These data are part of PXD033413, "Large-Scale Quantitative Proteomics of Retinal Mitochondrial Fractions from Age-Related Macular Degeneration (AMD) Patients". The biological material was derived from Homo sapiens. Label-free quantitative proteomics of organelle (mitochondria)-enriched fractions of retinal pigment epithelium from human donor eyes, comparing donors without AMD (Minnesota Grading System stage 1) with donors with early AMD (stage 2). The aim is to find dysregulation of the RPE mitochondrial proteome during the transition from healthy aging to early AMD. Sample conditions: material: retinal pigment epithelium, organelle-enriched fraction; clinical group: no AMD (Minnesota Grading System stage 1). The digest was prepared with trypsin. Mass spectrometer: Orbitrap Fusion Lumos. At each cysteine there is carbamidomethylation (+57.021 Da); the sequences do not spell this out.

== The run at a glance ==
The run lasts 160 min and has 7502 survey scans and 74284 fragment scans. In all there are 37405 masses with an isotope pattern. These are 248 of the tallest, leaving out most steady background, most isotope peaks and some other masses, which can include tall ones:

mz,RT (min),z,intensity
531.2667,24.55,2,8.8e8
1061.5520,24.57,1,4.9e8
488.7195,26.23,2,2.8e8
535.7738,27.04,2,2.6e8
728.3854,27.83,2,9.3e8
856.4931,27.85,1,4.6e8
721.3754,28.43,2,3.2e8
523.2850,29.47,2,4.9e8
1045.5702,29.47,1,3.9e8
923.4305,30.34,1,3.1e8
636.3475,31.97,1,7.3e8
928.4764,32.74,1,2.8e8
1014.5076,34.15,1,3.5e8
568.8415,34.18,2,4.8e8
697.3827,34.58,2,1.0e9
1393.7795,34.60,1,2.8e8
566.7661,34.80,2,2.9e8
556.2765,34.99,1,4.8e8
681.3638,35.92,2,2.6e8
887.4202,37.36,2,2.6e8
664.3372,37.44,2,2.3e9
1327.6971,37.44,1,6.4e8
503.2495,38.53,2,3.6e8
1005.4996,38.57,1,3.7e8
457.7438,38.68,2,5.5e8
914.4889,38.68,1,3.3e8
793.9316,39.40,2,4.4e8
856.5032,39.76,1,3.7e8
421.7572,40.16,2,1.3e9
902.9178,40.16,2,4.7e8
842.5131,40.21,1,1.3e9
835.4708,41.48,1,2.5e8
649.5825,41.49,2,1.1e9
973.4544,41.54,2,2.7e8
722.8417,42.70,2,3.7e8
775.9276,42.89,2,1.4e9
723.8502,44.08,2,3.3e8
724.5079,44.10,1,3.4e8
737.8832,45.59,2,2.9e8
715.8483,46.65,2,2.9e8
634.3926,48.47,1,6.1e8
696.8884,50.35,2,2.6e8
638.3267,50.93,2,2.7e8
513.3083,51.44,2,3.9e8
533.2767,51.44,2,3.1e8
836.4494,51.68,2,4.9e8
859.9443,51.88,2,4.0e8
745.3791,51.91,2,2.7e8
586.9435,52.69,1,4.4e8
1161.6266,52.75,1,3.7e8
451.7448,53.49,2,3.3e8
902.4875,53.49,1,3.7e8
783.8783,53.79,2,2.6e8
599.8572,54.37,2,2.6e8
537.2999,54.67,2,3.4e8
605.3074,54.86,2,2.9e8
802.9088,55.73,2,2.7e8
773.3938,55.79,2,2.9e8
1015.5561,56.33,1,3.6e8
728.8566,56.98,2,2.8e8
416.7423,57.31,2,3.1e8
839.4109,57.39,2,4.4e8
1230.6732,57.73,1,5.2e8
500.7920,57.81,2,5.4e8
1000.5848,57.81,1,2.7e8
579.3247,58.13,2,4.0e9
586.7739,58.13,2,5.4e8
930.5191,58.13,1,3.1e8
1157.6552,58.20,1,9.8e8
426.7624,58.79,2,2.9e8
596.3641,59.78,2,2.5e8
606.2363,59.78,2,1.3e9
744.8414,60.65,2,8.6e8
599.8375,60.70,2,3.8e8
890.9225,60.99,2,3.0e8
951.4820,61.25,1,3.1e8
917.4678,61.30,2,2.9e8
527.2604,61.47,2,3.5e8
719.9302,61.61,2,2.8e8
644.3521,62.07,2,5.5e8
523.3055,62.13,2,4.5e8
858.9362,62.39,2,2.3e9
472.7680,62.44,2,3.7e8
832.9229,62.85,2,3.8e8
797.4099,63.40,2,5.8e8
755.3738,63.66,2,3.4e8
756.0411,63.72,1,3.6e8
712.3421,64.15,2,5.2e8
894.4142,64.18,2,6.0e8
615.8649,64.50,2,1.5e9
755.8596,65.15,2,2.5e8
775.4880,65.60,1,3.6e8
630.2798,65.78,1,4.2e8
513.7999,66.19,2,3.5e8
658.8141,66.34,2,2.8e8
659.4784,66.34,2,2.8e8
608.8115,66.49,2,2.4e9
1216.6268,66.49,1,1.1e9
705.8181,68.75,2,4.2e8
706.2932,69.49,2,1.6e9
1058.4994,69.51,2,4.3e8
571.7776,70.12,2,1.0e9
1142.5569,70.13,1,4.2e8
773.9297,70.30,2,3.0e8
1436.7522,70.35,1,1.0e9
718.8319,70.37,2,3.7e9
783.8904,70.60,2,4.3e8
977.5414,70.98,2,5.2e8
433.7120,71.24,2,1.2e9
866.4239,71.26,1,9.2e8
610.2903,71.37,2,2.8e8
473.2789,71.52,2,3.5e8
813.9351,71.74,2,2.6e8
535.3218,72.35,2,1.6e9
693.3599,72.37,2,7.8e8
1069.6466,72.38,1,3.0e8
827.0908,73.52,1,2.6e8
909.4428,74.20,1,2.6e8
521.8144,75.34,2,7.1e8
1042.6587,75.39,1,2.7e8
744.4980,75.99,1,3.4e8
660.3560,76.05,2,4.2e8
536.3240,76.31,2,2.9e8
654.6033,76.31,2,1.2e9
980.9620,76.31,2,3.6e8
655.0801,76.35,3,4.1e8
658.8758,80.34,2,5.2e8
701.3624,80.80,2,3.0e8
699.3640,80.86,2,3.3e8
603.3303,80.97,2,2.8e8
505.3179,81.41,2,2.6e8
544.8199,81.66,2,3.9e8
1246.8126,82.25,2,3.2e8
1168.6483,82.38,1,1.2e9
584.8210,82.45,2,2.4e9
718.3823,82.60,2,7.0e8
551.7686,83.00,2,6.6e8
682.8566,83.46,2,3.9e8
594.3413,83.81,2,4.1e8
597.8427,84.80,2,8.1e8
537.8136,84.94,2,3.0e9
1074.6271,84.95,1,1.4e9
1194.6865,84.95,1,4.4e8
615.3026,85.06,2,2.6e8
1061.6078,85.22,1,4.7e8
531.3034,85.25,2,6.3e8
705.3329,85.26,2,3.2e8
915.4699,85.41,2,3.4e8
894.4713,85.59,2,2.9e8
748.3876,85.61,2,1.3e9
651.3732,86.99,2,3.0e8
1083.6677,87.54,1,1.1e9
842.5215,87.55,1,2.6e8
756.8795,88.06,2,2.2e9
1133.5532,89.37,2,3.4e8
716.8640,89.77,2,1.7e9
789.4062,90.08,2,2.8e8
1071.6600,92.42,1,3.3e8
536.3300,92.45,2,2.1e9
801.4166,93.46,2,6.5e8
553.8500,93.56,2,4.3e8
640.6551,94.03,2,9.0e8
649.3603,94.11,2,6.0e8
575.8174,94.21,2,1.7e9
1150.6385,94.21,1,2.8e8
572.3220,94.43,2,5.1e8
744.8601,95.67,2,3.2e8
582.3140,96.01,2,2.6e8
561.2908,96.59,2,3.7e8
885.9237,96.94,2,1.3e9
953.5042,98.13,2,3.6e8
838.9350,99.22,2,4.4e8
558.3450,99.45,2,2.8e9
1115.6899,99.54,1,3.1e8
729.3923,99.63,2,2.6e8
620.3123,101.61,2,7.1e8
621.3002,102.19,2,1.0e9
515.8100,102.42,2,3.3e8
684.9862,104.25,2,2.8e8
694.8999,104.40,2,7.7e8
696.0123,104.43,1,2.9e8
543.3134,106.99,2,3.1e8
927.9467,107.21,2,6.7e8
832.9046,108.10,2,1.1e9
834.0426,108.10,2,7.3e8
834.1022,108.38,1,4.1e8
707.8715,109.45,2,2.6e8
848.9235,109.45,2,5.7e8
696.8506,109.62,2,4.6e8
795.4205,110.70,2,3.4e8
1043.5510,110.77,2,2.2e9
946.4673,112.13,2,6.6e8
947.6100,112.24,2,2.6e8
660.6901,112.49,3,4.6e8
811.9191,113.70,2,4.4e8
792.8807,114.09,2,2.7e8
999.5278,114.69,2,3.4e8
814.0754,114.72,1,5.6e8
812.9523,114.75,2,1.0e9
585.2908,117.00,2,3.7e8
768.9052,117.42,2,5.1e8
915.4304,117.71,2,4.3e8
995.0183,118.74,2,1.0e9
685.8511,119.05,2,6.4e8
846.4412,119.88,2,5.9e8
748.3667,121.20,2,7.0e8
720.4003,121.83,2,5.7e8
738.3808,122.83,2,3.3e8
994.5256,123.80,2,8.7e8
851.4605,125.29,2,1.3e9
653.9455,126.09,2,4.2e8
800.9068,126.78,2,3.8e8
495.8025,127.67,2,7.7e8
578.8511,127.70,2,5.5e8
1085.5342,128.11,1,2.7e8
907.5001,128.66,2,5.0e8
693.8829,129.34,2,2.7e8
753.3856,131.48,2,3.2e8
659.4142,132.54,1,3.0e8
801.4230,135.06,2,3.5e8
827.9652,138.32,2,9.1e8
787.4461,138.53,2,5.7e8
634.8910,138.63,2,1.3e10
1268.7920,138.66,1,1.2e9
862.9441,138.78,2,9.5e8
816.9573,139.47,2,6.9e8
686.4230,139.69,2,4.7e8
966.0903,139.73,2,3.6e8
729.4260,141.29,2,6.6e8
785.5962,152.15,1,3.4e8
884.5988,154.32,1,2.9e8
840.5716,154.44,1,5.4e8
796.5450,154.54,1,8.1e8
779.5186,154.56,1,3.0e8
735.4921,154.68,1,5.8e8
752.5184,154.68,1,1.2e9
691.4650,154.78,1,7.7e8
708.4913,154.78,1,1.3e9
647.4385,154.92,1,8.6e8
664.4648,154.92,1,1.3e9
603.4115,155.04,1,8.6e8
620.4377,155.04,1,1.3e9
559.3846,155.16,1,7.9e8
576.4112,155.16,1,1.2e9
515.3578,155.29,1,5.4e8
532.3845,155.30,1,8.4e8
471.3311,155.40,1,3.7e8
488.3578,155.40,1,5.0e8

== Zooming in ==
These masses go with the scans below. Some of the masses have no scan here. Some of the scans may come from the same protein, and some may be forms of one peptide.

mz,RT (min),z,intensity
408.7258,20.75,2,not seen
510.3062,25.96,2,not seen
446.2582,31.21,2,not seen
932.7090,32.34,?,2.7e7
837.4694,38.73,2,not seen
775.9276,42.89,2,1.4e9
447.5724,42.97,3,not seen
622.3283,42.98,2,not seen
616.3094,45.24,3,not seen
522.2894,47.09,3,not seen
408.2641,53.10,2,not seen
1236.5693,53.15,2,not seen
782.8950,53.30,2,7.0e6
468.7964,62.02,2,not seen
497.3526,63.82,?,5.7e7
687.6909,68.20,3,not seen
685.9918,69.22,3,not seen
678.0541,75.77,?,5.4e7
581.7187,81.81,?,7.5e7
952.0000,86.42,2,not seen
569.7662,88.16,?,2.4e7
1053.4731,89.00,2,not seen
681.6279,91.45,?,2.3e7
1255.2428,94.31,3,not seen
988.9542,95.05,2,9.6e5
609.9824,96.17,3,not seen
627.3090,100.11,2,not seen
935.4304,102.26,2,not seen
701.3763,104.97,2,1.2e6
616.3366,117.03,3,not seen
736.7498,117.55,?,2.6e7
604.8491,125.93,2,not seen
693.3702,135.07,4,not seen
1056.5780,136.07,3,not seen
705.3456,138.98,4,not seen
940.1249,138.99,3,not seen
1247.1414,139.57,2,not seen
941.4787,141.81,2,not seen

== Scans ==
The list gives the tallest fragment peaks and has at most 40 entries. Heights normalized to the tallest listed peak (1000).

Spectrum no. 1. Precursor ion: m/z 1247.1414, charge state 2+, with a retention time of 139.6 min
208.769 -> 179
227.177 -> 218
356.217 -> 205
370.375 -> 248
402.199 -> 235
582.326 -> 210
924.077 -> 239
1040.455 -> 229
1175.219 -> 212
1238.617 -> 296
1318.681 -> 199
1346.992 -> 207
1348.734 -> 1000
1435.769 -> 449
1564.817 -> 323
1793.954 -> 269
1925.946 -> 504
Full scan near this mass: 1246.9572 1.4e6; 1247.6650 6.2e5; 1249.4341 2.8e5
Proposed sequence: TSGGVLWDLESPPVCLTVGPGPVR
Certainty: 60%
Protein: Rho guanine nucleotide exchange factor 10-like protein (ARHGEF10L, Q9HCE6), if the peptide is right
Fragment annotation: y6+ (582.326), y13+ (1348.734), y14+ (1435.769), y15+ (1564.817), b5+ (402.199), prec-NH3++ (1238.617)

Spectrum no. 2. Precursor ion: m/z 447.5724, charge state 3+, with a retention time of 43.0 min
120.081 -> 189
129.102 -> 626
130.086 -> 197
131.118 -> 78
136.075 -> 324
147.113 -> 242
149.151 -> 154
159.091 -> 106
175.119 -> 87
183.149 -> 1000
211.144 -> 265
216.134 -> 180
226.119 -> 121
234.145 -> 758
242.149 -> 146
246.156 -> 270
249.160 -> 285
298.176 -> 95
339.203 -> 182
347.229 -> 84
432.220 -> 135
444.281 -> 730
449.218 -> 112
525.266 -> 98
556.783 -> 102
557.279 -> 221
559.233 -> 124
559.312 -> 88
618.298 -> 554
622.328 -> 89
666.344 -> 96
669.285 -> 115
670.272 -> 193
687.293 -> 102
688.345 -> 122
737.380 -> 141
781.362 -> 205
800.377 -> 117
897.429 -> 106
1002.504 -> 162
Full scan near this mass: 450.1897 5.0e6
Proposed sequence: PLQADKEDPISK
Certainty: 99%
Protein: Retinoid isomerohydrolase (RPE65, Q16518)
Fragment annotation: y1+ (147.113), y2+ (234.145), y3+ (347.229), y4+ (444.281), y5+ (559.312), y6+ (688.345), y9+ (1002.504), y11++ (622.328), b2+ (211.144), b3+ (339.203), b5+ (525.266), b8+ (897.429), b8++ (449.218), y1-H2O+ (129.102), y1-NH3+ (130.086), y2-H2O+ (216.134), y10-H2O++ (556.783), y10-NH3++ (557.279), a2+ (183.149), int. LQ (242.149), int. PIS (298.176)

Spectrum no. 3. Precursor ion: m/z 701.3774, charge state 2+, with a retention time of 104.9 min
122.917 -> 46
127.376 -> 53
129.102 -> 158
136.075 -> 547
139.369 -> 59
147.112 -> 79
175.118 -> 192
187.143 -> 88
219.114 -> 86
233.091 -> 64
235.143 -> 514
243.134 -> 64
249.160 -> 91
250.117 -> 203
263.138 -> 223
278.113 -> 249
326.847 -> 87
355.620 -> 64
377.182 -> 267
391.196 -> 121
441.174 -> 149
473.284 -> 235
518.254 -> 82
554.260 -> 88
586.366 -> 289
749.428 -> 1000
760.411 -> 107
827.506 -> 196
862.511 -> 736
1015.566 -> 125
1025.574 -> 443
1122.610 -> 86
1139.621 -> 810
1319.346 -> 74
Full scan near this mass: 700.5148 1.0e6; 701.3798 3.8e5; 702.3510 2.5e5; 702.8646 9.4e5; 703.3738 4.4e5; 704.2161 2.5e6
Proposed sequence: VYNYLYLANLR
Certainty: 99%
Protein: Retinoid isomerohydrolase (RPE65, Q16518)
Fragment annotation: y1+ (175.118), y4+ (473.284), y5+ (586.366), y6+ (749.428), y7+ (862.511), y8+ (1025.574), y9+ (1139.621), b2+ (263.138), b3+ (377.182), a2+ (235.143), int. YN-CO (250.117), int. YN (278.113), int. NYL (391.196), int. YNY (441.174), int. YNYL (554.260), imm Y (136.075)

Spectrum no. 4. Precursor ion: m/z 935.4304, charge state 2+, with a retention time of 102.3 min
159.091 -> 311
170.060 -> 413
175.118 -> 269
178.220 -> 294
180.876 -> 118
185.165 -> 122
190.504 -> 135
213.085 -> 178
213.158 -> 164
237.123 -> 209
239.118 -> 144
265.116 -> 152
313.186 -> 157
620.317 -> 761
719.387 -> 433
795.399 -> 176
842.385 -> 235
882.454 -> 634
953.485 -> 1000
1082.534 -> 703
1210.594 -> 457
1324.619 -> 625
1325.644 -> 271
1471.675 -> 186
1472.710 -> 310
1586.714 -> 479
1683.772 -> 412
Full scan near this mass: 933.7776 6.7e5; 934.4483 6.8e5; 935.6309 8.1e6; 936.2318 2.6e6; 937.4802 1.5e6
Proposed sequence: WPDFNQEAYVGGTMVR
Certainty: 99%
Protein: Polypeptide N-acetylgalactosaminyltransferase 2 (GALNT2, Q10471)
Fragment annotation: y1+ (175.118), y6+ (620.317), y7+ (719.387), y8+ (882.454), y9+ (953.485), y10+ (1082.534), y11+ (1210.594), y12+ (1324.619), y13+ (1471.675), y14+ (1586.714), y15+ (1683.772), y15++ (842.385), int. PD (213.085), imm W (159.091)

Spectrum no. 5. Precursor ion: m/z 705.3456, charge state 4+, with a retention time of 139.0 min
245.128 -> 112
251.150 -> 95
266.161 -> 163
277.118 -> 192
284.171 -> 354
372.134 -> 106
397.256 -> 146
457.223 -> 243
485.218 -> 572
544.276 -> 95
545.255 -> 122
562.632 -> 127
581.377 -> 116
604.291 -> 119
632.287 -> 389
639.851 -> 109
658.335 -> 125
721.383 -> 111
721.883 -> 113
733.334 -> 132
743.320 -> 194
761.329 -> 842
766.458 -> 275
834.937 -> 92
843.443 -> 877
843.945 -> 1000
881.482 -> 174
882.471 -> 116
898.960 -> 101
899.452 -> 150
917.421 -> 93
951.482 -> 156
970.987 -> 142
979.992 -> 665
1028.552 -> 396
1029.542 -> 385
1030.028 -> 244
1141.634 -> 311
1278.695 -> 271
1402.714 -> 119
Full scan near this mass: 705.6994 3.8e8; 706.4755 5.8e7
Proposed sequence: CGPGLFEVGSEPFYHLFDGQALLHK
Certainty: 99%
Protein: Retinoid isomerohydrolase (RPE65, Q16518)
Fragment annotation: y2+ (284.171), y3+ (397.256), y5+ (581.377), y7+ (766.458), y8+ (881.482), y9+ (1028.552), y10+ (1141.634), y11+ (1278.695), y11++ (639.851), y12++ (721.383), y14++ (843.443), y14+++ (562.632), y16++ (951.482), y17++ (979.992), b4+ (372.134), b5+ (485.218), b6+ (632.287), b7+ (761.329), b9+ (917.421), y2-H2O+ (266.161), y14-NH3++ (834.937), y15-H2O++ (898.960), y15-NH3++ (899.452), y17-H2O++ (970.987), b7-H2O+ (743.320), a5+ (457.223), a6+ (604.291), a7+ (733.334), int. PF (245.128), int. HL (251.150), int. FE (277.118), int. PGLFE (544.276), int. PFYH (545.255), int. PFYHL (658.335), y12++ iso1 (721.883), y14++ iso1 (843.945)

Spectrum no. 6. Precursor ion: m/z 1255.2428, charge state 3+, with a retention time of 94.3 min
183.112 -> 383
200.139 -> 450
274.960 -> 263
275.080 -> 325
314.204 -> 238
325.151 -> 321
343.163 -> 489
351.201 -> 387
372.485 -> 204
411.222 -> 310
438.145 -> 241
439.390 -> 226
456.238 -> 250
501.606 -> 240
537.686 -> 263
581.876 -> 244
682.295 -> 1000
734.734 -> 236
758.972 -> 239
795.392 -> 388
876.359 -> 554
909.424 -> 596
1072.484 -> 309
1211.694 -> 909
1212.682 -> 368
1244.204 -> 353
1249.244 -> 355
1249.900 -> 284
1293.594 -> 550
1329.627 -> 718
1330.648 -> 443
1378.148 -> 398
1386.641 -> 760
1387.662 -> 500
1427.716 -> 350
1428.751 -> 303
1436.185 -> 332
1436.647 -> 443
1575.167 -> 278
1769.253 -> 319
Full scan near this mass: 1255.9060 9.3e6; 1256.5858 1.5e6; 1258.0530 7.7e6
Proposed sequence: QVDLCNYVSVNGATAHPHIENDGTVYNIGNCFGK
Certainty: 90%
Protein: Retinoid isomerohydrolase (RPE65, Q16518)
Fragment annotation: y3+ (351.201), y6+ (682.295), y7+ (795.392), y8+ (909.424), y9+ (1072.484), y12+ (1329.627), y24++ (1293.594), y26++ (1386.641), y27++ (1436.185), b3+ (343.163), b4+ (456.238), y26-NH3++ (1378.148), b3-H2O+ (325.151), b7-NH3+ (876.359), a2+ (200.139), prec-H2O+++ (1249.244), int. CN (275.080), int. CNY (438.145)

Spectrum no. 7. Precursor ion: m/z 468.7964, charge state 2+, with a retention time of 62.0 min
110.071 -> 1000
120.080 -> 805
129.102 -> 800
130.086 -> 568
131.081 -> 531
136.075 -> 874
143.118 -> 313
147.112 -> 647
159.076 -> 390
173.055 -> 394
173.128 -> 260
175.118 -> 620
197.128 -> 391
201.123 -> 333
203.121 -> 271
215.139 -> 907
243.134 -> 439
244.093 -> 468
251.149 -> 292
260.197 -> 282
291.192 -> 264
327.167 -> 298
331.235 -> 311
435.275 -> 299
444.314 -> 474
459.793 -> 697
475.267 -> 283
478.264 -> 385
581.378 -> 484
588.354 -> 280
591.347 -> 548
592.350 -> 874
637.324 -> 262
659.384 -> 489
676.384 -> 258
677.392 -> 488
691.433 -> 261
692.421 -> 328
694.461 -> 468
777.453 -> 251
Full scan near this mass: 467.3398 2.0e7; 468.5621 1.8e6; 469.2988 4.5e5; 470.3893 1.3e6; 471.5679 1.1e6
Proposed sequence: ELIHLALK
Certainty: 99%
Protein: GPI ethanolamine phosphate transferase 1 (PIGN, O95427)
Fragment annotation: y1+ (147.112), y2+ (260.197), y3+ (331.235), y4+ (444.314), y5+ (581.378), y5++ (291.192), y6+ (694.461), b2+ (243.134), b6+ (677.392), y1-H2O+ (129.102), y1-NH3+ (130.086), b4-H2O+ (475.267), b5-H2O+ (588.354), b6-H2O+ (659.384), a2+ (215.139), prec-H2O++ (459.793), int. IH (251.149), int. IHLA (435.275), imm H (110.071)

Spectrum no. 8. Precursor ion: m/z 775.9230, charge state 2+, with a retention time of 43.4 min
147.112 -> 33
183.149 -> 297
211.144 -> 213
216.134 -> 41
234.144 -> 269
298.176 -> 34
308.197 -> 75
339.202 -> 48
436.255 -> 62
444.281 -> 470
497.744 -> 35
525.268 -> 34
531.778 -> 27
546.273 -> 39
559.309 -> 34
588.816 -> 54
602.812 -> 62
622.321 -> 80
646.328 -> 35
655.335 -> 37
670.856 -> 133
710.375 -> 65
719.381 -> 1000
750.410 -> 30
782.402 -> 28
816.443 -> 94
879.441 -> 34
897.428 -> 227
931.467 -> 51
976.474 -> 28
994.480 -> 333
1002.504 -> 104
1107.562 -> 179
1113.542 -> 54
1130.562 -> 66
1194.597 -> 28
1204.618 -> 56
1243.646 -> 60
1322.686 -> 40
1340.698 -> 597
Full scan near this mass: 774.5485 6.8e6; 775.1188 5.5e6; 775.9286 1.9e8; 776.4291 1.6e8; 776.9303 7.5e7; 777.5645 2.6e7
Compared with scan 2, this peptide measures about 210.14 Da heavier. Recurring here: scan 2's y1+, y2+, y4+, y5+, y9+ and y11++. Moved by the same mass: scan 2's b8+ to 1107.562 (b10+ here).
Proposed sequence: IPPLQADKEDPISK
Certainty: 99%
Protein: Retinoid isomerohydrolase (RPE65, Q16518)
Fragment annotation: y1+ (147.112), y2+ (234.144), y4+ (444.281), y5+ (559.309), y7+ (816.443), y8+ (931.467), y9+ (1002.504), y10+ (1130.562), y11+ (1243.646), y11++ (622.321), y12+ (1340.698), y12++ (670.856), y13++ (719.381), b2+ (211.144), b3+ (308.197), b10+ (1107.562), b11+ (1204.618), b11++ (602.812), y2-H2O+ (216.134), y10-NH3+ (1113.542), y12-H2O+ (1322.686), y13-H2O++ (710.375), a2+ (183.149), int. PIS (298.176), int. PLQ (339.202), int. PPLQ (436.255), int. PLQAD (525.268)

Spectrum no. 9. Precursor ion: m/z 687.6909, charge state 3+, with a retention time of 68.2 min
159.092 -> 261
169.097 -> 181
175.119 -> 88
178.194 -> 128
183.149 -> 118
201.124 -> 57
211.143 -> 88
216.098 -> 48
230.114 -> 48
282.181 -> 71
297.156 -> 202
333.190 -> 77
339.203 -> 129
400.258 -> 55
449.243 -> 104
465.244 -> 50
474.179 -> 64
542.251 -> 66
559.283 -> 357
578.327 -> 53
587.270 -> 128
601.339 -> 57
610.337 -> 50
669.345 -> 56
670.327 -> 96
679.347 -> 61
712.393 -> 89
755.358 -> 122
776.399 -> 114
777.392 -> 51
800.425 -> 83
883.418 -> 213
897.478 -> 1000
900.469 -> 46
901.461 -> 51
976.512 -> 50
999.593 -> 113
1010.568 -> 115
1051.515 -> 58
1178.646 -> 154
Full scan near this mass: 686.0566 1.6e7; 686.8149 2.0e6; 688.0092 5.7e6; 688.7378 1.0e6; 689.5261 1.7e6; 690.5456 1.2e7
Proposed sequence: ISEEQPAQPALPIQPEGTR
Certainty: 99%
Protein: Type 2 phosphatidylinositol 4,5-bisphosphate 4-phosphatase (PIP4P2, Q8N4L2)
Fragment annotation: y1+ (175.119), y3+ (333.190), y5+ (559.283), y7+ (800.425), y8+ (897.478), y8++ (449.243), y9+ (1010.568), y11+ (1178.646), b2+ (201.124), b5+ (587.270), b7+ (755.358), b8+ (883.418), b10+ (1051.515), y5-NH3+ (542.251), y6-NH3+ (670.327), int. PA (169.097), int. LP-CO (183.149), int. LP (211.143), int. PAL (282.181), int. QPA (297.156), int. PIQ (339.203), int. PAQPA (465.244), int. PAQPAL (578.327)

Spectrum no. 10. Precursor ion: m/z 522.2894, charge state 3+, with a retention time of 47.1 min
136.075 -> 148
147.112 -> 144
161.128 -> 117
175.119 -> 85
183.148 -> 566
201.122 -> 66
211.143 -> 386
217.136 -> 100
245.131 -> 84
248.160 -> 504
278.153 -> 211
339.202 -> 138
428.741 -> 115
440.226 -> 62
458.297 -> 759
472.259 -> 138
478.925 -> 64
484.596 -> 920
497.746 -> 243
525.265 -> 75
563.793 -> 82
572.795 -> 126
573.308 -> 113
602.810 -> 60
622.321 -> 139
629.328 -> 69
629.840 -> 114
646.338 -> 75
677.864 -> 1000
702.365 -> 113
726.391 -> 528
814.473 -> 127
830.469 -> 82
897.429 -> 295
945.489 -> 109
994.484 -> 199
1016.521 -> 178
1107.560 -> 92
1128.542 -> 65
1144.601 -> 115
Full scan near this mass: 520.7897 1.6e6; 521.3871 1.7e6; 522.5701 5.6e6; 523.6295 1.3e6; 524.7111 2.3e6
Proposed sequence: unidentified

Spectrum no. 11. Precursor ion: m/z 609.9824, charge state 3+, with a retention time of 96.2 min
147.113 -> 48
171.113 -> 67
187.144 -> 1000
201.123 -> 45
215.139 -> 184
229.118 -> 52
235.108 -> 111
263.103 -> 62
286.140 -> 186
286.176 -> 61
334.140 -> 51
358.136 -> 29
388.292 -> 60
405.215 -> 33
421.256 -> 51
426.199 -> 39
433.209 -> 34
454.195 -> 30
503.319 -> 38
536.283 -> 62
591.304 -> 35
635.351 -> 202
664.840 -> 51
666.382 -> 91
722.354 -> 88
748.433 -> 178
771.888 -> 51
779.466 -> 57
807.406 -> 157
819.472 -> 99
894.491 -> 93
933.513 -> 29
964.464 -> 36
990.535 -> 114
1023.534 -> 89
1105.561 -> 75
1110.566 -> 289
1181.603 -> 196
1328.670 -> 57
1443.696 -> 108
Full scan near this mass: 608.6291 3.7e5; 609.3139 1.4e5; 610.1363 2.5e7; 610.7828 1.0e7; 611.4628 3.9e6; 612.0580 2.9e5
Proposed sequence: TIAVDFASEDIYDKIK
Certainty: 99%
Protein: Very-long-chain 3-oxoacyl-CoA reductase (HSD17B12, Q53GQ0)
Fragment annotation: y1+ (147.113), y3+ (388.292), y4+ (503.319), y5+ (666.382), y6+ (779.466), y7+ (894.491), y8+ (1023.534), y9+ (1110.566), y10+ (1181.603), y10++ (591.304), y11+ (1328.670), y11++ (664.840), y12+ (1443.696), y12++ (722.354), y13++ (771.888), y14++ (807.406), b2+ (215.139), b3+ (286.176), a2+ (187.144), int. AV (171.113), int. DI-CO (201.123), int. DI (229.118), int. DF-CO (235.108), int. DF (263.103), int. AVD (286.140), int. DFA (334.140), int. AVDF (433.209)

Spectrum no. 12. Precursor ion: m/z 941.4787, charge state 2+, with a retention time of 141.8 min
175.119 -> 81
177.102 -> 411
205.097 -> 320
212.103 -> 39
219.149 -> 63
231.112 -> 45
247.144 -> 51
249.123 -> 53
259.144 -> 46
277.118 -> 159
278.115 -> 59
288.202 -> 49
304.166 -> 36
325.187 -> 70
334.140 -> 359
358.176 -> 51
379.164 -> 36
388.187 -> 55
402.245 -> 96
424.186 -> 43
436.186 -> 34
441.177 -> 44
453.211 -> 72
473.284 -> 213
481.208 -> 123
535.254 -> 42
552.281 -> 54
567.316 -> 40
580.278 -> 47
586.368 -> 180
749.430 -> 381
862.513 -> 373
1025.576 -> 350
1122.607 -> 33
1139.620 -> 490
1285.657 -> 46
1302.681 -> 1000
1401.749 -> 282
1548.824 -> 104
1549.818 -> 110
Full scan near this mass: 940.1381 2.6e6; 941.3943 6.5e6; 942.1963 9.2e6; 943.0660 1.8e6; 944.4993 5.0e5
Against scan 3, this peptide measures about 480.20 Da heavier. Shared peaks include that scan's y1+, y4+, y5+, y6+, y7+, y8+ and y9+.
Proposed sequence: GFEFVYNYLYLANLR
Certainty: 99%
Protein: Retinoid isomerohydrolase (RPE65, Q16518)
Fragment annotation: y1+ (175.119), y2+ (288.202), y3+ (402.245), y4+ (473.284), y5+ (586.368), y6+ (749.430), y7+ (862.513), y8+ (1025.576), y9+ (1139.620), y10+ (1302.681), y11+ (1401.749), y12+ (1548.824), b2+ (205.097), b3+ (334.140), b4+ (481.208), b5+ (580.278), y10-NH3+ (1285.657), a2+ (177.102), a4+ (453.211), a5+ (552.281), int. FV-CO (219.149), int. FV (247.144), int. FE-CO (249.123), int. FE (277.118), int. YN (278.115), int. FEF (424.186), int. YNY (441.177), y12+ iso1 (1549.818)

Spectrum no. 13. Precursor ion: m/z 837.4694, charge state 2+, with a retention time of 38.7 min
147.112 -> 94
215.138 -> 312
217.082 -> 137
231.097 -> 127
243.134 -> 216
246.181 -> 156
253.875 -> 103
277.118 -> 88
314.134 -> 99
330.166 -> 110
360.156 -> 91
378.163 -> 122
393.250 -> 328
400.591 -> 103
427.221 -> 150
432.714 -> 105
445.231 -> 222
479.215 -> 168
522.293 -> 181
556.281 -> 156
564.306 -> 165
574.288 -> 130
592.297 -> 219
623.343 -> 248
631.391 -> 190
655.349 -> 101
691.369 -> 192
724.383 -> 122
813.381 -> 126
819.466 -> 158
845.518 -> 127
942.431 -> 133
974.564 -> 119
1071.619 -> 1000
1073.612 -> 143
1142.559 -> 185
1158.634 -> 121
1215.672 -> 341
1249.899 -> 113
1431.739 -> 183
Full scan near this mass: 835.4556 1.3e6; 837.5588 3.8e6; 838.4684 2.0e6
Proposed sequence: not identified
Part of the spectrum fits: LESEGSPETLTNLRK, 2+, precursor 837.44. Ions: y1+ (147.112), b2+ (243.134), b3+ (330.166), y5+ (631.391), y7+ (845.518), y8+ (974.564), y9+ (1071.619), y11+ (1215.672), y13+ (1431.739)

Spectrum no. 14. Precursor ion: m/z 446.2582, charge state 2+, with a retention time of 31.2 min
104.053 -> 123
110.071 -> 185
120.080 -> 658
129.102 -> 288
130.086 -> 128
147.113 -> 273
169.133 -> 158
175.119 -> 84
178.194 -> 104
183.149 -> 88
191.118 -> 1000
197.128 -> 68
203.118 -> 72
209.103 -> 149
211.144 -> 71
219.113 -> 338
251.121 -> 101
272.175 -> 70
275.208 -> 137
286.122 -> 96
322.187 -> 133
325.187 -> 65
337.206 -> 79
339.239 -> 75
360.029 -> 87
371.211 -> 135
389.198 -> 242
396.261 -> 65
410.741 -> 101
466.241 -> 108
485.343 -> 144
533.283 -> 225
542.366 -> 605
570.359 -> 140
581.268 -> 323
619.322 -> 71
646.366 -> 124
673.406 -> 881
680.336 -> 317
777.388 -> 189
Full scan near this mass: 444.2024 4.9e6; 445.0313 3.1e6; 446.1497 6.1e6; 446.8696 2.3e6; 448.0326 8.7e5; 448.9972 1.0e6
Proposed sequence: AFMGPLKK
Certainty: 99%
Protein: Large ribosomal subunit protein uL3 (RPL3, P39023)
Fragment annotation: y1+ (147.113), y2+ (275.208), y4+ (485.343), y5+ (542.366), y6+ (673.406), y6++ (337.206), y7++ (410.741), b2+ (219.113), y1-H2O+ (129.102), y1-NH3+ (130.086), a2+ (191.118), int. MGP (286.122), int. PLK (339.239), int. GPLK (396.261), imm M (104.053), imm F (120.080)
Apparently also in the isolation window: LPVDQYR, 2+, precursor 445.74. Ions: y1+ (175.119), b2+ (211.144), y3+ (466.241), y4+ (581.268), y5+ (680.336), y6+ (777.388)

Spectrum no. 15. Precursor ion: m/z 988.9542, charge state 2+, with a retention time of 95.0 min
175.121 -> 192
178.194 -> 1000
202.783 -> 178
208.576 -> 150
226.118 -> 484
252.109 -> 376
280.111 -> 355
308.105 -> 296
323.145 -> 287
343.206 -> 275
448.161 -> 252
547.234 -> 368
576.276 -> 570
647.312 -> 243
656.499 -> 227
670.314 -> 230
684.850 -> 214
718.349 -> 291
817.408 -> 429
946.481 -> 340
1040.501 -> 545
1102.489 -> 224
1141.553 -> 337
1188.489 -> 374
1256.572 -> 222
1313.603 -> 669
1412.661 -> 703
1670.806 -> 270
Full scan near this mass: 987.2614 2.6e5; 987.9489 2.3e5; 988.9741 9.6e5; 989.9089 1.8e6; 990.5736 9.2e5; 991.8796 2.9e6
Proposed sequence: CFGTVVGDTPAYLYEER
Certainty: 90%
Protein: Ribitol 5-phosphate transferase FKRP (FKRP, Q9H9S5)
Fragment annotation: y1+ (175.121), y8+ (1040.501), y9+ (1141.553), y10+ (1256.572), y11+ (1313.603), y12+ (1412.661), b2+ (308.105), b4-H2O+ (448.161), b5-H2O+ (547.234), a2+ (280.111)

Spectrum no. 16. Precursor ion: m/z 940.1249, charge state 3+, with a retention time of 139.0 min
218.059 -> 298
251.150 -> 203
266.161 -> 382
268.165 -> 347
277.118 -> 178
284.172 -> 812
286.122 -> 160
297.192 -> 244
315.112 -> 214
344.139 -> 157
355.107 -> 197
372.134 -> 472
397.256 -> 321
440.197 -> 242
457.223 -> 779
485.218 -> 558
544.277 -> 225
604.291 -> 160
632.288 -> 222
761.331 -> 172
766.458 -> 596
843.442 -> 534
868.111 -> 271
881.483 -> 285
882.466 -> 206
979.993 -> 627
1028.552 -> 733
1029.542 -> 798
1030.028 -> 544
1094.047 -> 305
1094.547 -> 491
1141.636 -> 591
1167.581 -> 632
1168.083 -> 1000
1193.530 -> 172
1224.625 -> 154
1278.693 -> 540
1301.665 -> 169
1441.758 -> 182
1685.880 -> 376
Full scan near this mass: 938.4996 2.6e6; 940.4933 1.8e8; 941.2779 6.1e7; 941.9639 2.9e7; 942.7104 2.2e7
The same neutral mass as scan 5, in a different charge state and at about the same time. Recurring here: scan 5's y3+, y7+, y8+, y9+, y10+, y11+, y14++ and y17++.
Proposed sequence: CGPGLFEVGSEPFYHLFDGQALLHK
Certainty: 99%
Protein: Retinoid isomerohydrolase (RPE65, Q16518)
Fragment annotation: y2+ (284.172), y3+ (397.256), y7+ (766.458), y8+ (881.483), y9+ (1028.552), y10+ (1141.636), y11+ (1278.693), y12+ (1441.758), y14+ (1685.880), y14++ (843.442), y17++ (979.993), y19++ (1094.047), y20++ (1167.581), b2+ (218.059), b3+ (315.112), b4+ (372.134), b5+ (485.218), b6+ (632.288), b7+ (761.331), y2-H2O+ (266.161), a4+ (344.139), a5+ (457.223), a6+ (604.291), int. HL (251.150), int. PGL (268.165), int. FE (277.118), int. PGLFE (544.277), y19++ iso1 (1094.547), y20++ iso1 (1168.083)

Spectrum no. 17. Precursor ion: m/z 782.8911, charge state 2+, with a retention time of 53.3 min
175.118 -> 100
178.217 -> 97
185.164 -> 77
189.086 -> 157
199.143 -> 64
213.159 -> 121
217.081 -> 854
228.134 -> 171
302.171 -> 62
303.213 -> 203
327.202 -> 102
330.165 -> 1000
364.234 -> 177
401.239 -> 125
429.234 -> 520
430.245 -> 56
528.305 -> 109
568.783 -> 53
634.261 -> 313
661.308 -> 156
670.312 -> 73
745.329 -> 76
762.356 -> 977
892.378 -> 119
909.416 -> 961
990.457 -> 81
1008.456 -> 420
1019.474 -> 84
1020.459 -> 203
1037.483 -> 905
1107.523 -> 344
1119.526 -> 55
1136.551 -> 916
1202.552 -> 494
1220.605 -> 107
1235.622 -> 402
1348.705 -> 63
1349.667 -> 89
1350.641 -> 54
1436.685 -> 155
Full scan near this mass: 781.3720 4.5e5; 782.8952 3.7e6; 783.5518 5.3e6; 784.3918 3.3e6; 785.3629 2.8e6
Proposed sequence: unassigned

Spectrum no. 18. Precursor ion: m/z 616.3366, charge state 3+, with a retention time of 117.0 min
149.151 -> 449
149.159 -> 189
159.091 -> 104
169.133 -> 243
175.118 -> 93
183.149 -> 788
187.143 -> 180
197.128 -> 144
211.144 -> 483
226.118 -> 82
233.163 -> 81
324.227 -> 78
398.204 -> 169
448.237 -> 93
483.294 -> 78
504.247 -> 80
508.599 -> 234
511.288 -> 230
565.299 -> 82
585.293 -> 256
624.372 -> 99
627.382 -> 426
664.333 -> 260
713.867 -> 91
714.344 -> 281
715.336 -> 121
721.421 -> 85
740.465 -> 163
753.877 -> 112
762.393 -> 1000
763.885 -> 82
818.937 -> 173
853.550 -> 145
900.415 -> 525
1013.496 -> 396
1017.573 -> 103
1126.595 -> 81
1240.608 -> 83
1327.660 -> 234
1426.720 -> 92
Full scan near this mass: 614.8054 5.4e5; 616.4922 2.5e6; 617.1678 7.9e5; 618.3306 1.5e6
Proposed sequence: IPLPVSNILWEHCIR
Certainty: 99%
Protein: Syndetin (VPS50, Q96JG6)
Fragment annotation: y1+ (175.118), y3+ (448.237), y4+ (585.293), y5+ (714.344), y6+ (900.415), y7+ (1013.496), y8+ (1126.595), y9+ (1240.608), y10+ (1327.660), y10++ (664.333), y11+ (1426.720), y11++ (713.867), y12++ (762.393), y12+++ (508.599), y13++ (818.937), b2+ (211.144), b3+ (324.227), b7+ (721.421), y12-NH3++ (753.877), a2+ (183.149), int. PV-CO (169.133), int. PV (197.128), int. PVSN (398.204), int. PVSNI (511.288), int. PVSNIL (624.372), imm W (159.091)

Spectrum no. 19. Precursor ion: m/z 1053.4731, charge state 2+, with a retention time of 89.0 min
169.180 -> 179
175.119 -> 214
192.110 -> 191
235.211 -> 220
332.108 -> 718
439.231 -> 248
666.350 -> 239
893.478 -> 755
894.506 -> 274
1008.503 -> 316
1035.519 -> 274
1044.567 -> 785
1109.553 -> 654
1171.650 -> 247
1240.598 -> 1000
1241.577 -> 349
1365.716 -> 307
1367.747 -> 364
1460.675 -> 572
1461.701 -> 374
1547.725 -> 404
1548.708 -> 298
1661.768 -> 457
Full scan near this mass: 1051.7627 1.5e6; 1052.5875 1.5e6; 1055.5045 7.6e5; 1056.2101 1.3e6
Proposed sequence: TDDINSGYMTDGGLNLYTR
Certainty: 99%
Protein: Neuron navigator 3 (NAV3, Q8IVL0)
Fragment annotation: y1+ (175.119), y3+ (439.231), y5+ (666.350), y8+ (893.478), y9+ (1008.503), y10+ (1109.553), y11+ (1240.598), y13+ (1460.675), y14+ (1547.725), y15+ (1661.768), b3+ (332.108)

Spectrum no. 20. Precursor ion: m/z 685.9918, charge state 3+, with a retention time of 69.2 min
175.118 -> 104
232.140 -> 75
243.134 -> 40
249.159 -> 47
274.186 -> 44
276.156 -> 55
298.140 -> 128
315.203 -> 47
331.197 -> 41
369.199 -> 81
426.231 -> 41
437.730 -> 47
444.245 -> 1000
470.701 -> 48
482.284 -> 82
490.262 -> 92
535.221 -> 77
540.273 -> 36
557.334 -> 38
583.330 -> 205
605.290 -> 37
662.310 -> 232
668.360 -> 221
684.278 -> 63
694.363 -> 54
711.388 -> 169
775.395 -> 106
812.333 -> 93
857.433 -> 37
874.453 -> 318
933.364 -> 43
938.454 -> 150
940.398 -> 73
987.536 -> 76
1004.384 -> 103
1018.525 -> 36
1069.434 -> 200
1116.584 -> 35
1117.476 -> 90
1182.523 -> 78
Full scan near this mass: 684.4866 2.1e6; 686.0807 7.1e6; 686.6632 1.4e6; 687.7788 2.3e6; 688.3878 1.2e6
Proposed sequence: ADCSHLQQEIYQTLHGR
Certainty: 99%
Protein: Tectonic-3 (TCTN3, Q6NUS6)
Fragment annotation: y1+ (175.118), y2+ (232.140), y3+ (369.199), y4+ (482.284), y5+ (583.330), y6+ (711.388), y7+ (874.453), y7++ (437.730), y8+ (987.536), y9+ (1116.584), y16+++ (662.310), b6+ (684.278), b7+ (812.333), b8+ (940.398), b8++ (470.701), b9+ (1069.434), b9++ (535.221), b10+ (1182.523), y6-NH3+ (694.363), y7-NH3+ (857.433), int. EI (243.134)

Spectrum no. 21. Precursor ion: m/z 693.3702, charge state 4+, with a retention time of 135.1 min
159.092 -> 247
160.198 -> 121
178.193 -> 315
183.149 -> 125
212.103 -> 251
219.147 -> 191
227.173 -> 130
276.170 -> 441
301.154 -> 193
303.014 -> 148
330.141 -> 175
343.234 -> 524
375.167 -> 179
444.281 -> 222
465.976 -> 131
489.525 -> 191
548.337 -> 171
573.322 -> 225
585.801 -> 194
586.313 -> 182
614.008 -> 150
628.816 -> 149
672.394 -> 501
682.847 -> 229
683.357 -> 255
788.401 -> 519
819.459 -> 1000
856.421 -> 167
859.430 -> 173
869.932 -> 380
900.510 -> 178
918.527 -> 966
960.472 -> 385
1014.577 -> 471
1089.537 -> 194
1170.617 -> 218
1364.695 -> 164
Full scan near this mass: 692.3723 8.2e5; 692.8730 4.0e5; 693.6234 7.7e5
Proposed sequence: no reliable match
Part of the spectrum fits: FKPSYVHSFGLTPNYIVFVETPVK, 4+, precursor 693.12. Ions: b2+ (276.170), y3+ (343.234), y4+ (444.281), y5+ (573.322), y6+ (672.394), y7+ (819.459), y8+ (918.527), b12+ (1364.695)

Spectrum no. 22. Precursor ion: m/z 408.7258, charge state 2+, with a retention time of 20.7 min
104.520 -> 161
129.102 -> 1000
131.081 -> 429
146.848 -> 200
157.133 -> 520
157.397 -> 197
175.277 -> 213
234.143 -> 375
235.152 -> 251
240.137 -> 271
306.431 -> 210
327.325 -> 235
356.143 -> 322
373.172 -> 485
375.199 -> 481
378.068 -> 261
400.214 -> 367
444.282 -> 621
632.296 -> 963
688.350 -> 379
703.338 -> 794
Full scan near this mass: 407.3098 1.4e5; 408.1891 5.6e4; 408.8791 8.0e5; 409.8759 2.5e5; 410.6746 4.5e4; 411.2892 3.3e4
Against scan 2, this peptide measures about 524.26 Da lighter. Recurring here: scan 2's y2+, y4+ and y6+. Shifted by that mass: that scan's b8+ to 373.172 (b3+ here).
Proposed sequence: KEDPISK
Certainty: 85%
Protein: Retinoid isomerohydrolase (RPE65, Q16518)
Fragment annotation: y2+ (234.143), y4+ (444.282), y6+ (688.350), b3+ (373.172), y1-H2O+ (129.102), b2-H2O+ (240.137), b3-NH3+ (356.143), prec-NH3++ (400.214)

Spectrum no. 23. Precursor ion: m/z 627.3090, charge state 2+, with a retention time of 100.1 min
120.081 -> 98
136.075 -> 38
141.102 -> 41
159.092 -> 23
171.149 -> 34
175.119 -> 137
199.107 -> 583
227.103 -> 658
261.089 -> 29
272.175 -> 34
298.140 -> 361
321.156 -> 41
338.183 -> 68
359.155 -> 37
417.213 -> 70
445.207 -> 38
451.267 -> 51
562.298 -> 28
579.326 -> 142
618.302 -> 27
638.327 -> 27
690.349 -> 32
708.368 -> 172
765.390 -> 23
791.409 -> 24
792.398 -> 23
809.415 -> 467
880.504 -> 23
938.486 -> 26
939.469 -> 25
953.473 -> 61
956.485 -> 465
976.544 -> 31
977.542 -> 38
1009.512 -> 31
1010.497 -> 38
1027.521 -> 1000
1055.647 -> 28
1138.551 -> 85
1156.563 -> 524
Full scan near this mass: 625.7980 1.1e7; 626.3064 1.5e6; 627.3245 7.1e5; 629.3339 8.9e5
Proposed sequence: PEAFTEQLYR
Certainty: 99%
Protein: Alpha-1,3/1,6-mannosyltransferase ALG2 (ALG2, Q9H553)
Fragment annotation: y1+ (175.119), y2+ (338.183), y3+ (451.267), y4+ (579.326), y5+ (708.368), y6+ (809.415), y7+ (956.485), y8+ (1027.521), y9+ (1156.563), b2+ (227.103), b3+ (298.140), b4+ (445.207), y2-NH3+ (321.156), y4-NH3+ (562.298), y6-H2O+ (791.409), y8-H2O+ (1009.512), y8-NH3+ (1010.497), y9-H2O+ (1138.551), a2+ (199.107), a4+ (417.213), prec-H2O++ (618.302), int. TEQ (359.155), imm F (120.081), imm Y (136.075)

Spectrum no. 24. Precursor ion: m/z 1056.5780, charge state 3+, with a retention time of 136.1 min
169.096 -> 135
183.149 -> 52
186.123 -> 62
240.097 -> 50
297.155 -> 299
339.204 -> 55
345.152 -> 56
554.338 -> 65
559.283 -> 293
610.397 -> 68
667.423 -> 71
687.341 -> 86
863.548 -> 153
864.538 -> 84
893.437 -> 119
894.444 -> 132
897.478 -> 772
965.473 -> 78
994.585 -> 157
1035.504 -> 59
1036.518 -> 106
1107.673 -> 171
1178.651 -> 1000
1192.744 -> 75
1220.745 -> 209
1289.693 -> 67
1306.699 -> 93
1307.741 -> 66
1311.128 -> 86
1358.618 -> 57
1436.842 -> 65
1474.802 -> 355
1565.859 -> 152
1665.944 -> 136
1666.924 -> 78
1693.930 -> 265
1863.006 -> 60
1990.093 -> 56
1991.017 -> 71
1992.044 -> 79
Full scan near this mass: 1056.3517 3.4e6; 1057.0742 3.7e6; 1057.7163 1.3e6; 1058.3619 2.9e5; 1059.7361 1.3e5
Compared with scan 9, this peptide measures about 1106.66 Da heavier. Shared peaks include scan 9's y5+, y8+ and y11+. Moved by the same mass: that scan's b5+ to 1693.930 (b15+ here), b8+ to 1990.093 (b18+ here).
Proposed sequence: RIINLGPVMLISEEQPAQPALPIQPEGTR
Certainty: 99%
Protein: Type 2 phosphatidylinositol 4,5-bisphosphate 4-phosphatase (PIP4P2, Q8N4L2)
Fragment annotation: y5+ (559.283), y6+ (687.341), y8+ (897.478), y11+ (1178.651), y12+ (1306.699), y14+ (1474.802), b5+ (610.397), b6+ (667.423), b8+ (863.548), b9+ (994.585), b10+ (1107.673), b10++ (554.338), b11+ (1220.745), b13+ (1436.842), b14+ (1565.859), b15+ (1693.930), b18+ (1990.093), y12-NH3+ (1289.693), y18-H2O++ (965.473), int. PA (169.096), int. QPA (297.155), int. PIQ (339.204)

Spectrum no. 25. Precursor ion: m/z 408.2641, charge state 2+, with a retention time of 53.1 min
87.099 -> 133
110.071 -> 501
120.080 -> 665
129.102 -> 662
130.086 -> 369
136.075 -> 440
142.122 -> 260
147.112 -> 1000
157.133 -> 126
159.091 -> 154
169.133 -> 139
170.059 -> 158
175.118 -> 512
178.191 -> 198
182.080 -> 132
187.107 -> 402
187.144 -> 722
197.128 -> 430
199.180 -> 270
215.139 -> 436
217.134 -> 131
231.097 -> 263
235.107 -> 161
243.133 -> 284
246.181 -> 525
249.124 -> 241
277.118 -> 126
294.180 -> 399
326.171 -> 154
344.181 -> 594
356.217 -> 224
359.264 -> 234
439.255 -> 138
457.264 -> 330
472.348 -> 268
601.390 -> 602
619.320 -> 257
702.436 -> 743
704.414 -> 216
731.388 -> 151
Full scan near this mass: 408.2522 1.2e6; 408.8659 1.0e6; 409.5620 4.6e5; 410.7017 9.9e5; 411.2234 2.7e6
Proposed sequence: LTELLVK
Certainty: 99%
Protein: Sphingosine-1-phosphate lyase 1 (SGPL1, O95470)
Fragment annotation: y1+ (147.112), y2+ (246.181), y3+ (359.264), y4+ (472.348), y5+ (601.390), y6+ (702.436), b2+ (215.139), b3+ (344.181), b4+ (457.264), y1-H2O+ (129.102), y1-NH3+ (130.086), b2-H2O+ (197.128), b3-H2O+ (326.171), b4-H2O+ (439.255), a2+ (187.144), int. TE (231.097), int. EL (243.133), int. ELL (356.217)

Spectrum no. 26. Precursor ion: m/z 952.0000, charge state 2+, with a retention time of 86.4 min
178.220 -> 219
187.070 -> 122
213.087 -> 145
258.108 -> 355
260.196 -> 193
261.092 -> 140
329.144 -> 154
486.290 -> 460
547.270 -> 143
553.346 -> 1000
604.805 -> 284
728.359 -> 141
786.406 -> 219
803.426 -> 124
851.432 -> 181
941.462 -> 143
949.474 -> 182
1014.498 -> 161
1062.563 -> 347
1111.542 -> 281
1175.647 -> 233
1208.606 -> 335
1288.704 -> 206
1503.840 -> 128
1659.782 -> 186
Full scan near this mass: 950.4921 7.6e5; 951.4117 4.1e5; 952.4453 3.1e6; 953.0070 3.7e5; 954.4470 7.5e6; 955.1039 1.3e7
Proposed sequence: GEAAASQLILYHYPELK
Certainty: 99%
Protein: ATP synthase mitochondrial F1 complex assembly factor 1 (ATPAF1, Q5TC12)
Fragment annotation: y2+ (260.196), y4+ (486.290), y6+ (786.406), y7+ (949.474), y8+ (1062.563), y9+ (1175.647), y12+ (1503.840), b2+ (187.070), b3+ (258.108), b4+ (329.144), b8+ (728.359)

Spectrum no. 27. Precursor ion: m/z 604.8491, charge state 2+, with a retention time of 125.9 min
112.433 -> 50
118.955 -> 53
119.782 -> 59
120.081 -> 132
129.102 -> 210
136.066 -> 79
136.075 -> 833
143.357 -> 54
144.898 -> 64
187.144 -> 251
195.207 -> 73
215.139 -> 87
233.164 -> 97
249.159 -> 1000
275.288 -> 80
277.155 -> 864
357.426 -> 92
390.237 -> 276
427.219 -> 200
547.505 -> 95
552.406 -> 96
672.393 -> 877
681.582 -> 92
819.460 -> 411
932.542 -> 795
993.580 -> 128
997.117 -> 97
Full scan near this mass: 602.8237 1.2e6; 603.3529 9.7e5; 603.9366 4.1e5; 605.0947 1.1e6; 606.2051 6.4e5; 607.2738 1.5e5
Proposed sequence: YLLFPSLEVK
Certainty: 90%
Protein: Protein SERAC1 (SERAC1, Q96JX3)
Fragment annotation: y6+ (672.393), y7+ (819.460), y8+ (932.542), b2+ (277.155), b3+ (390.237), y1-H2O+ (129.102), a2+ (249.159), int. PSLE (427.219), imm F (120.081), imm Y (136.075)

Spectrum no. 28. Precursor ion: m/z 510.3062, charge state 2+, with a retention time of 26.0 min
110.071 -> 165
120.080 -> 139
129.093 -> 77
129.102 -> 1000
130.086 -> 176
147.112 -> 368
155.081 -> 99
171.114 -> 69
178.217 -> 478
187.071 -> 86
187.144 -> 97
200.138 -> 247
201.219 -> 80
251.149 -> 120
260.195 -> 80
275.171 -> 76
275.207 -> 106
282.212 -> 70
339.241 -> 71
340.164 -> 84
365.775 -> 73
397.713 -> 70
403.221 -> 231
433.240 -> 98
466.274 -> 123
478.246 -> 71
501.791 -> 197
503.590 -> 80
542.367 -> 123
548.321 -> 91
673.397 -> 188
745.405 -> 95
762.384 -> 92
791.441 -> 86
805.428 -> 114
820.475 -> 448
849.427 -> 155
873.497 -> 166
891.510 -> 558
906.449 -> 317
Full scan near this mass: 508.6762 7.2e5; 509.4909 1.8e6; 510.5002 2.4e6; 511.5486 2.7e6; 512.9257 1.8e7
Against scan 14, the neutral mass is about 128.10 Da heavier. The peaks in common include scan 14's y1+, y2+ and y5+.
Proposed sequence: KAFMGPLKK
Certainty: 99%
Protein: Large ribosomal subunit protein uL3 (RPL3, P39023)
Fragment annotation: y1+ (147.112), y2+ (275.207), y5+ (542.367), y7+ (820.475), y8+ (891.510), b2+ (200.138), b4+ (478.246), b7+ (745.405), b8+ (873.497), y1-H2O+ (129.102), y1-NH3+ (130.086), prec-NH3++ (501.791), int. GP (155.081), int. PLK (339.241), imm F (120.080)

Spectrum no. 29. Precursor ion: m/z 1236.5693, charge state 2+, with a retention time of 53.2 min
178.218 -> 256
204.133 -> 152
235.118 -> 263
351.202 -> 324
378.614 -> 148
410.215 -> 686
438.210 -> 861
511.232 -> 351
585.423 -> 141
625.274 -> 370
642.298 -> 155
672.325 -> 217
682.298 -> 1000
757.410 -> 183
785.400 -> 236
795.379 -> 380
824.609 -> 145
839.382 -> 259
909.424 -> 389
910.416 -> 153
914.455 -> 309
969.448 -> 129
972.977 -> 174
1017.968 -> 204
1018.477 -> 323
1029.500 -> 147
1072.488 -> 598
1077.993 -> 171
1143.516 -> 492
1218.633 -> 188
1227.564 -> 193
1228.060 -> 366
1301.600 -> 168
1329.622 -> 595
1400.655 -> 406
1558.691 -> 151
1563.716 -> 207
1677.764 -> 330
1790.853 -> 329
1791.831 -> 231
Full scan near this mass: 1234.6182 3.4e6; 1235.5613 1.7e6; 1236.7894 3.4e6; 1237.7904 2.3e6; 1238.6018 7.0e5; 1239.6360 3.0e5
Against scan 6, this peptide measures about 1291.58 Da lighter. Shared peaks include that scan's y3+, y6+, y7+, y8+, y9+ and y12+.
Proposed sequence: GATAHPHIENDGTVYNIGNCFGK
Certainty: 99%
Protein: Retinoid isomerohydrolase (RPE65, Q16518)
Fragment annotation: y2+ (204.133), y3+ (351.202), y4+ (511.232), y5+ (625.274), y6+ (682.298), y7+ (795.379), y8+ (909.424), y9+ (1072.488), y12+ (1329.622), y14+ (1558.691), y17++ (969.448), y18++ (1017.968), b5+ (438.210), b7+ (672.325), b8+ (785.400), b9+ (914.455), b11+ (1143.516), b13+ (1301.600), b14+ (1400.655), b15+ (1563.716), b16+ (1677.764), b16++ (839.382), b17+ (1790.853), y19-NH3++ (1077.993), b13-H2O++ (642.298), a5+ (410.215), a8+ (757.410), prec-H2O++ (1227.564), prec-NH3++ (1228.060), int. HP (235.118), y18++ iso1 (1018.477)

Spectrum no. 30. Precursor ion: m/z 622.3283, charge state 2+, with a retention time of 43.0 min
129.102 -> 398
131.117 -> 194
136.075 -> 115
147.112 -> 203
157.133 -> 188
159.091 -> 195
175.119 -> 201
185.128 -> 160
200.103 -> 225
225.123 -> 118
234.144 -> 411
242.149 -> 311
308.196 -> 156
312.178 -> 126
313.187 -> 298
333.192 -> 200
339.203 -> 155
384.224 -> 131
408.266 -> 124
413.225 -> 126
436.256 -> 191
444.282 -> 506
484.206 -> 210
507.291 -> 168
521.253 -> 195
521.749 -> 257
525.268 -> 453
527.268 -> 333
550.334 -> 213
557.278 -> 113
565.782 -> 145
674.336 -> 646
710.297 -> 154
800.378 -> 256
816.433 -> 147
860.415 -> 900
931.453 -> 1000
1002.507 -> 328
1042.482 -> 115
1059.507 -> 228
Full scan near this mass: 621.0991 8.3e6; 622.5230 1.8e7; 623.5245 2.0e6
Compared with scan 2, this peptide measures about 97.05 Da lighter. Recurring here: scan 2's y1+, y2+, y4+ and y9+. Moved by the same mass: scan 2's b3+ to 242.149 (b2+ here), b8+ to 800.378 (b7+ here).
Proposed sequence: LQADKEDPISK
Certainty: 99%
Protein: Retinoid isomerohydrolase (RPE65, Q16518)
Fragment annotation: y1+ (147.112), y2+ (234.144), y4+ (444.282), y9+ (1002.507), y10++ (565.782), b2+ (242.149), b3+ (313.187), b7+ (800.378), y1-H2O+ (129.102), y10-NH3++ (557.278), b2-NH3+ (225.123)

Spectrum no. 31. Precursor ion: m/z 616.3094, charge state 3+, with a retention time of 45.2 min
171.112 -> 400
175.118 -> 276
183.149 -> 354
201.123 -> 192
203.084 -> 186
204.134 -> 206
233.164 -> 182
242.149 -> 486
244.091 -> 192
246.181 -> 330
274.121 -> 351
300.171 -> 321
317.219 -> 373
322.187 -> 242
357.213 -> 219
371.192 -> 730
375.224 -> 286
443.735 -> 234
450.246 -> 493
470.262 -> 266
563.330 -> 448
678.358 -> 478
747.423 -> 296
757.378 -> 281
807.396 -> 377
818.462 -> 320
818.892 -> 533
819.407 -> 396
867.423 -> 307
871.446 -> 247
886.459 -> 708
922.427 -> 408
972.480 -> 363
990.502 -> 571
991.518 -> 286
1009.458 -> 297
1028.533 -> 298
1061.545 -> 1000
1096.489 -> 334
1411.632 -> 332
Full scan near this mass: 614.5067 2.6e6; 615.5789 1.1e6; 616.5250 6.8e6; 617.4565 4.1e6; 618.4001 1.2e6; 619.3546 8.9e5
Proposed sequence: LPPKSEVSSDEDIQFR
Certainty: 99%
Protein: Trifunctional enzyme subunit alpha, mitochondrial (HADHA, P40939)
Fragment annotation: y1+ (175.118), y2+ (322.187), y3+ (450.246), y4+ (563.330), y5+ (678.358), y6+ (807.396), y7+ (922.427), y8+ (1009.458), y9+ (1096.489), y12+ (1411.632), y14++ (818.892), y15++ (867.423), a2+ (183.149)
Apparently also in the isolation window: AVAGDASESALLK, 2+, precursor 616.33. Ions: b2+ (171.112), b3+ (242.149), y7+ (747.423), y8+ (818.462), y11+ (1061.545)

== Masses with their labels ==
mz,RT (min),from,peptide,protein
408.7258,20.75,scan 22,KEDPISK,RPE65
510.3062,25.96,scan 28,KAFMGPLKK,RPL3
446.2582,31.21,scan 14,AFMGPLKK,RPL3
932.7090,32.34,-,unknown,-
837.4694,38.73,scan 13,unknown,-
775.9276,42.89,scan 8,IPPLQADKEDPISK,RPE65
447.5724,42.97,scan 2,PLQADKEDPISK,RPE65
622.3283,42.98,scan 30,LQADKEDPISK,RPE65
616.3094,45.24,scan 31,LPPKSEVSSDEDIQFR,HADHA
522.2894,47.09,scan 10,unknown,-
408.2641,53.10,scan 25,LTELLVK,SGPL1
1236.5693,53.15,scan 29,GATAHPHIENDGTVYNIGNCFGK,RPE65
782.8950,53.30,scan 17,unknown,-
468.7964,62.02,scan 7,ELIHLALK,PIGN
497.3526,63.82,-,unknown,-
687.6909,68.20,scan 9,ISEEQPAQPALPIQPEGTR,PIP4P2
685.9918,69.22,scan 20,ADCSHLQQEIYQTLHGR,TCTN3
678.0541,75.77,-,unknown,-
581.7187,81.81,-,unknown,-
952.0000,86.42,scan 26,GEAAASQLILYHYPELK,ATPAF1
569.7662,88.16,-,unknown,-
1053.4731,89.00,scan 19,TDDINSGYMTDGGLNLYTR,NAV3
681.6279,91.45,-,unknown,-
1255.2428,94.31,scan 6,QVDLCNYVSVNGATAHPHIENDGTVYNIGNCFGK,RPE65
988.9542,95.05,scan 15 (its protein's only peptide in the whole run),CFGTVVGDTPAYLYEER,FKRP (rests on one peptide)
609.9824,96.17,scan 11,TIAVDFASEDIYDKIK,HSD17B12
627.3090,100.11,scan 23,PEAFTEQLYR,ALG2
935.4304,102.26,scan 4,WPDFNQEAYVGGTMVR,GALNT2
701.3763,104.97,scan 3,VYNYLYLANLR,RPE65
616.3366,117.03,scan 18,IPLPVSNILWEHCIR,VPS50
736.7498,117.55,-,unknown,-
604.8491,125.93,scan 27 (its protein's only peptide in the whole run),YLLFPSLEVK,SERAC1 (rests on one peptide)
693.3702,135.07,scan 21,unknown,-
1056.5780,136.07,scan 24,RIINLGPVMLISEEQPAQPALPIQPEGTR,PIP4P2
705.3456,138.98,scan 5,CGPGLFEVGSEPFYHLFDGQALLHK,RPE65
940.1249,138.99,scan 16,CGPGLFEVGSEPFYHLFDGQALLHK,RPE65
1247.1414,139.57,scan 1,TSGGVLWDLESPPVCLTVGPGPVR (uncertain),"ARHGEF10L, if the peptide is right"
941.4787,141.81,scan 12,GFEFVYNYLYLANLR,RPE65

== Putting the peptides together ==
- Scans 2, 3, 5, 6, 8, 12, 16, 22, 29 and 30: 9 peptides of Retinoid isomerohydrolase (RPE65, Q16518). These scans cover residues 45-69, 165-198, 209-222 and 333-347 of its 533 residues.
- Scans 9 and 24: 2 peptides of Type 2 phosphatidylinositol 4,5-bisphosphate 4-phosphatase (PIP4P2, Q8N4L2). These scans cover residues 123-151 of its 257 residues.
- Scans 14 and 28: 2 peptides of Large ribosomal subunit protein uL3 (RPL3, P39023). These scans cover residues 386-394 of its 403 residues.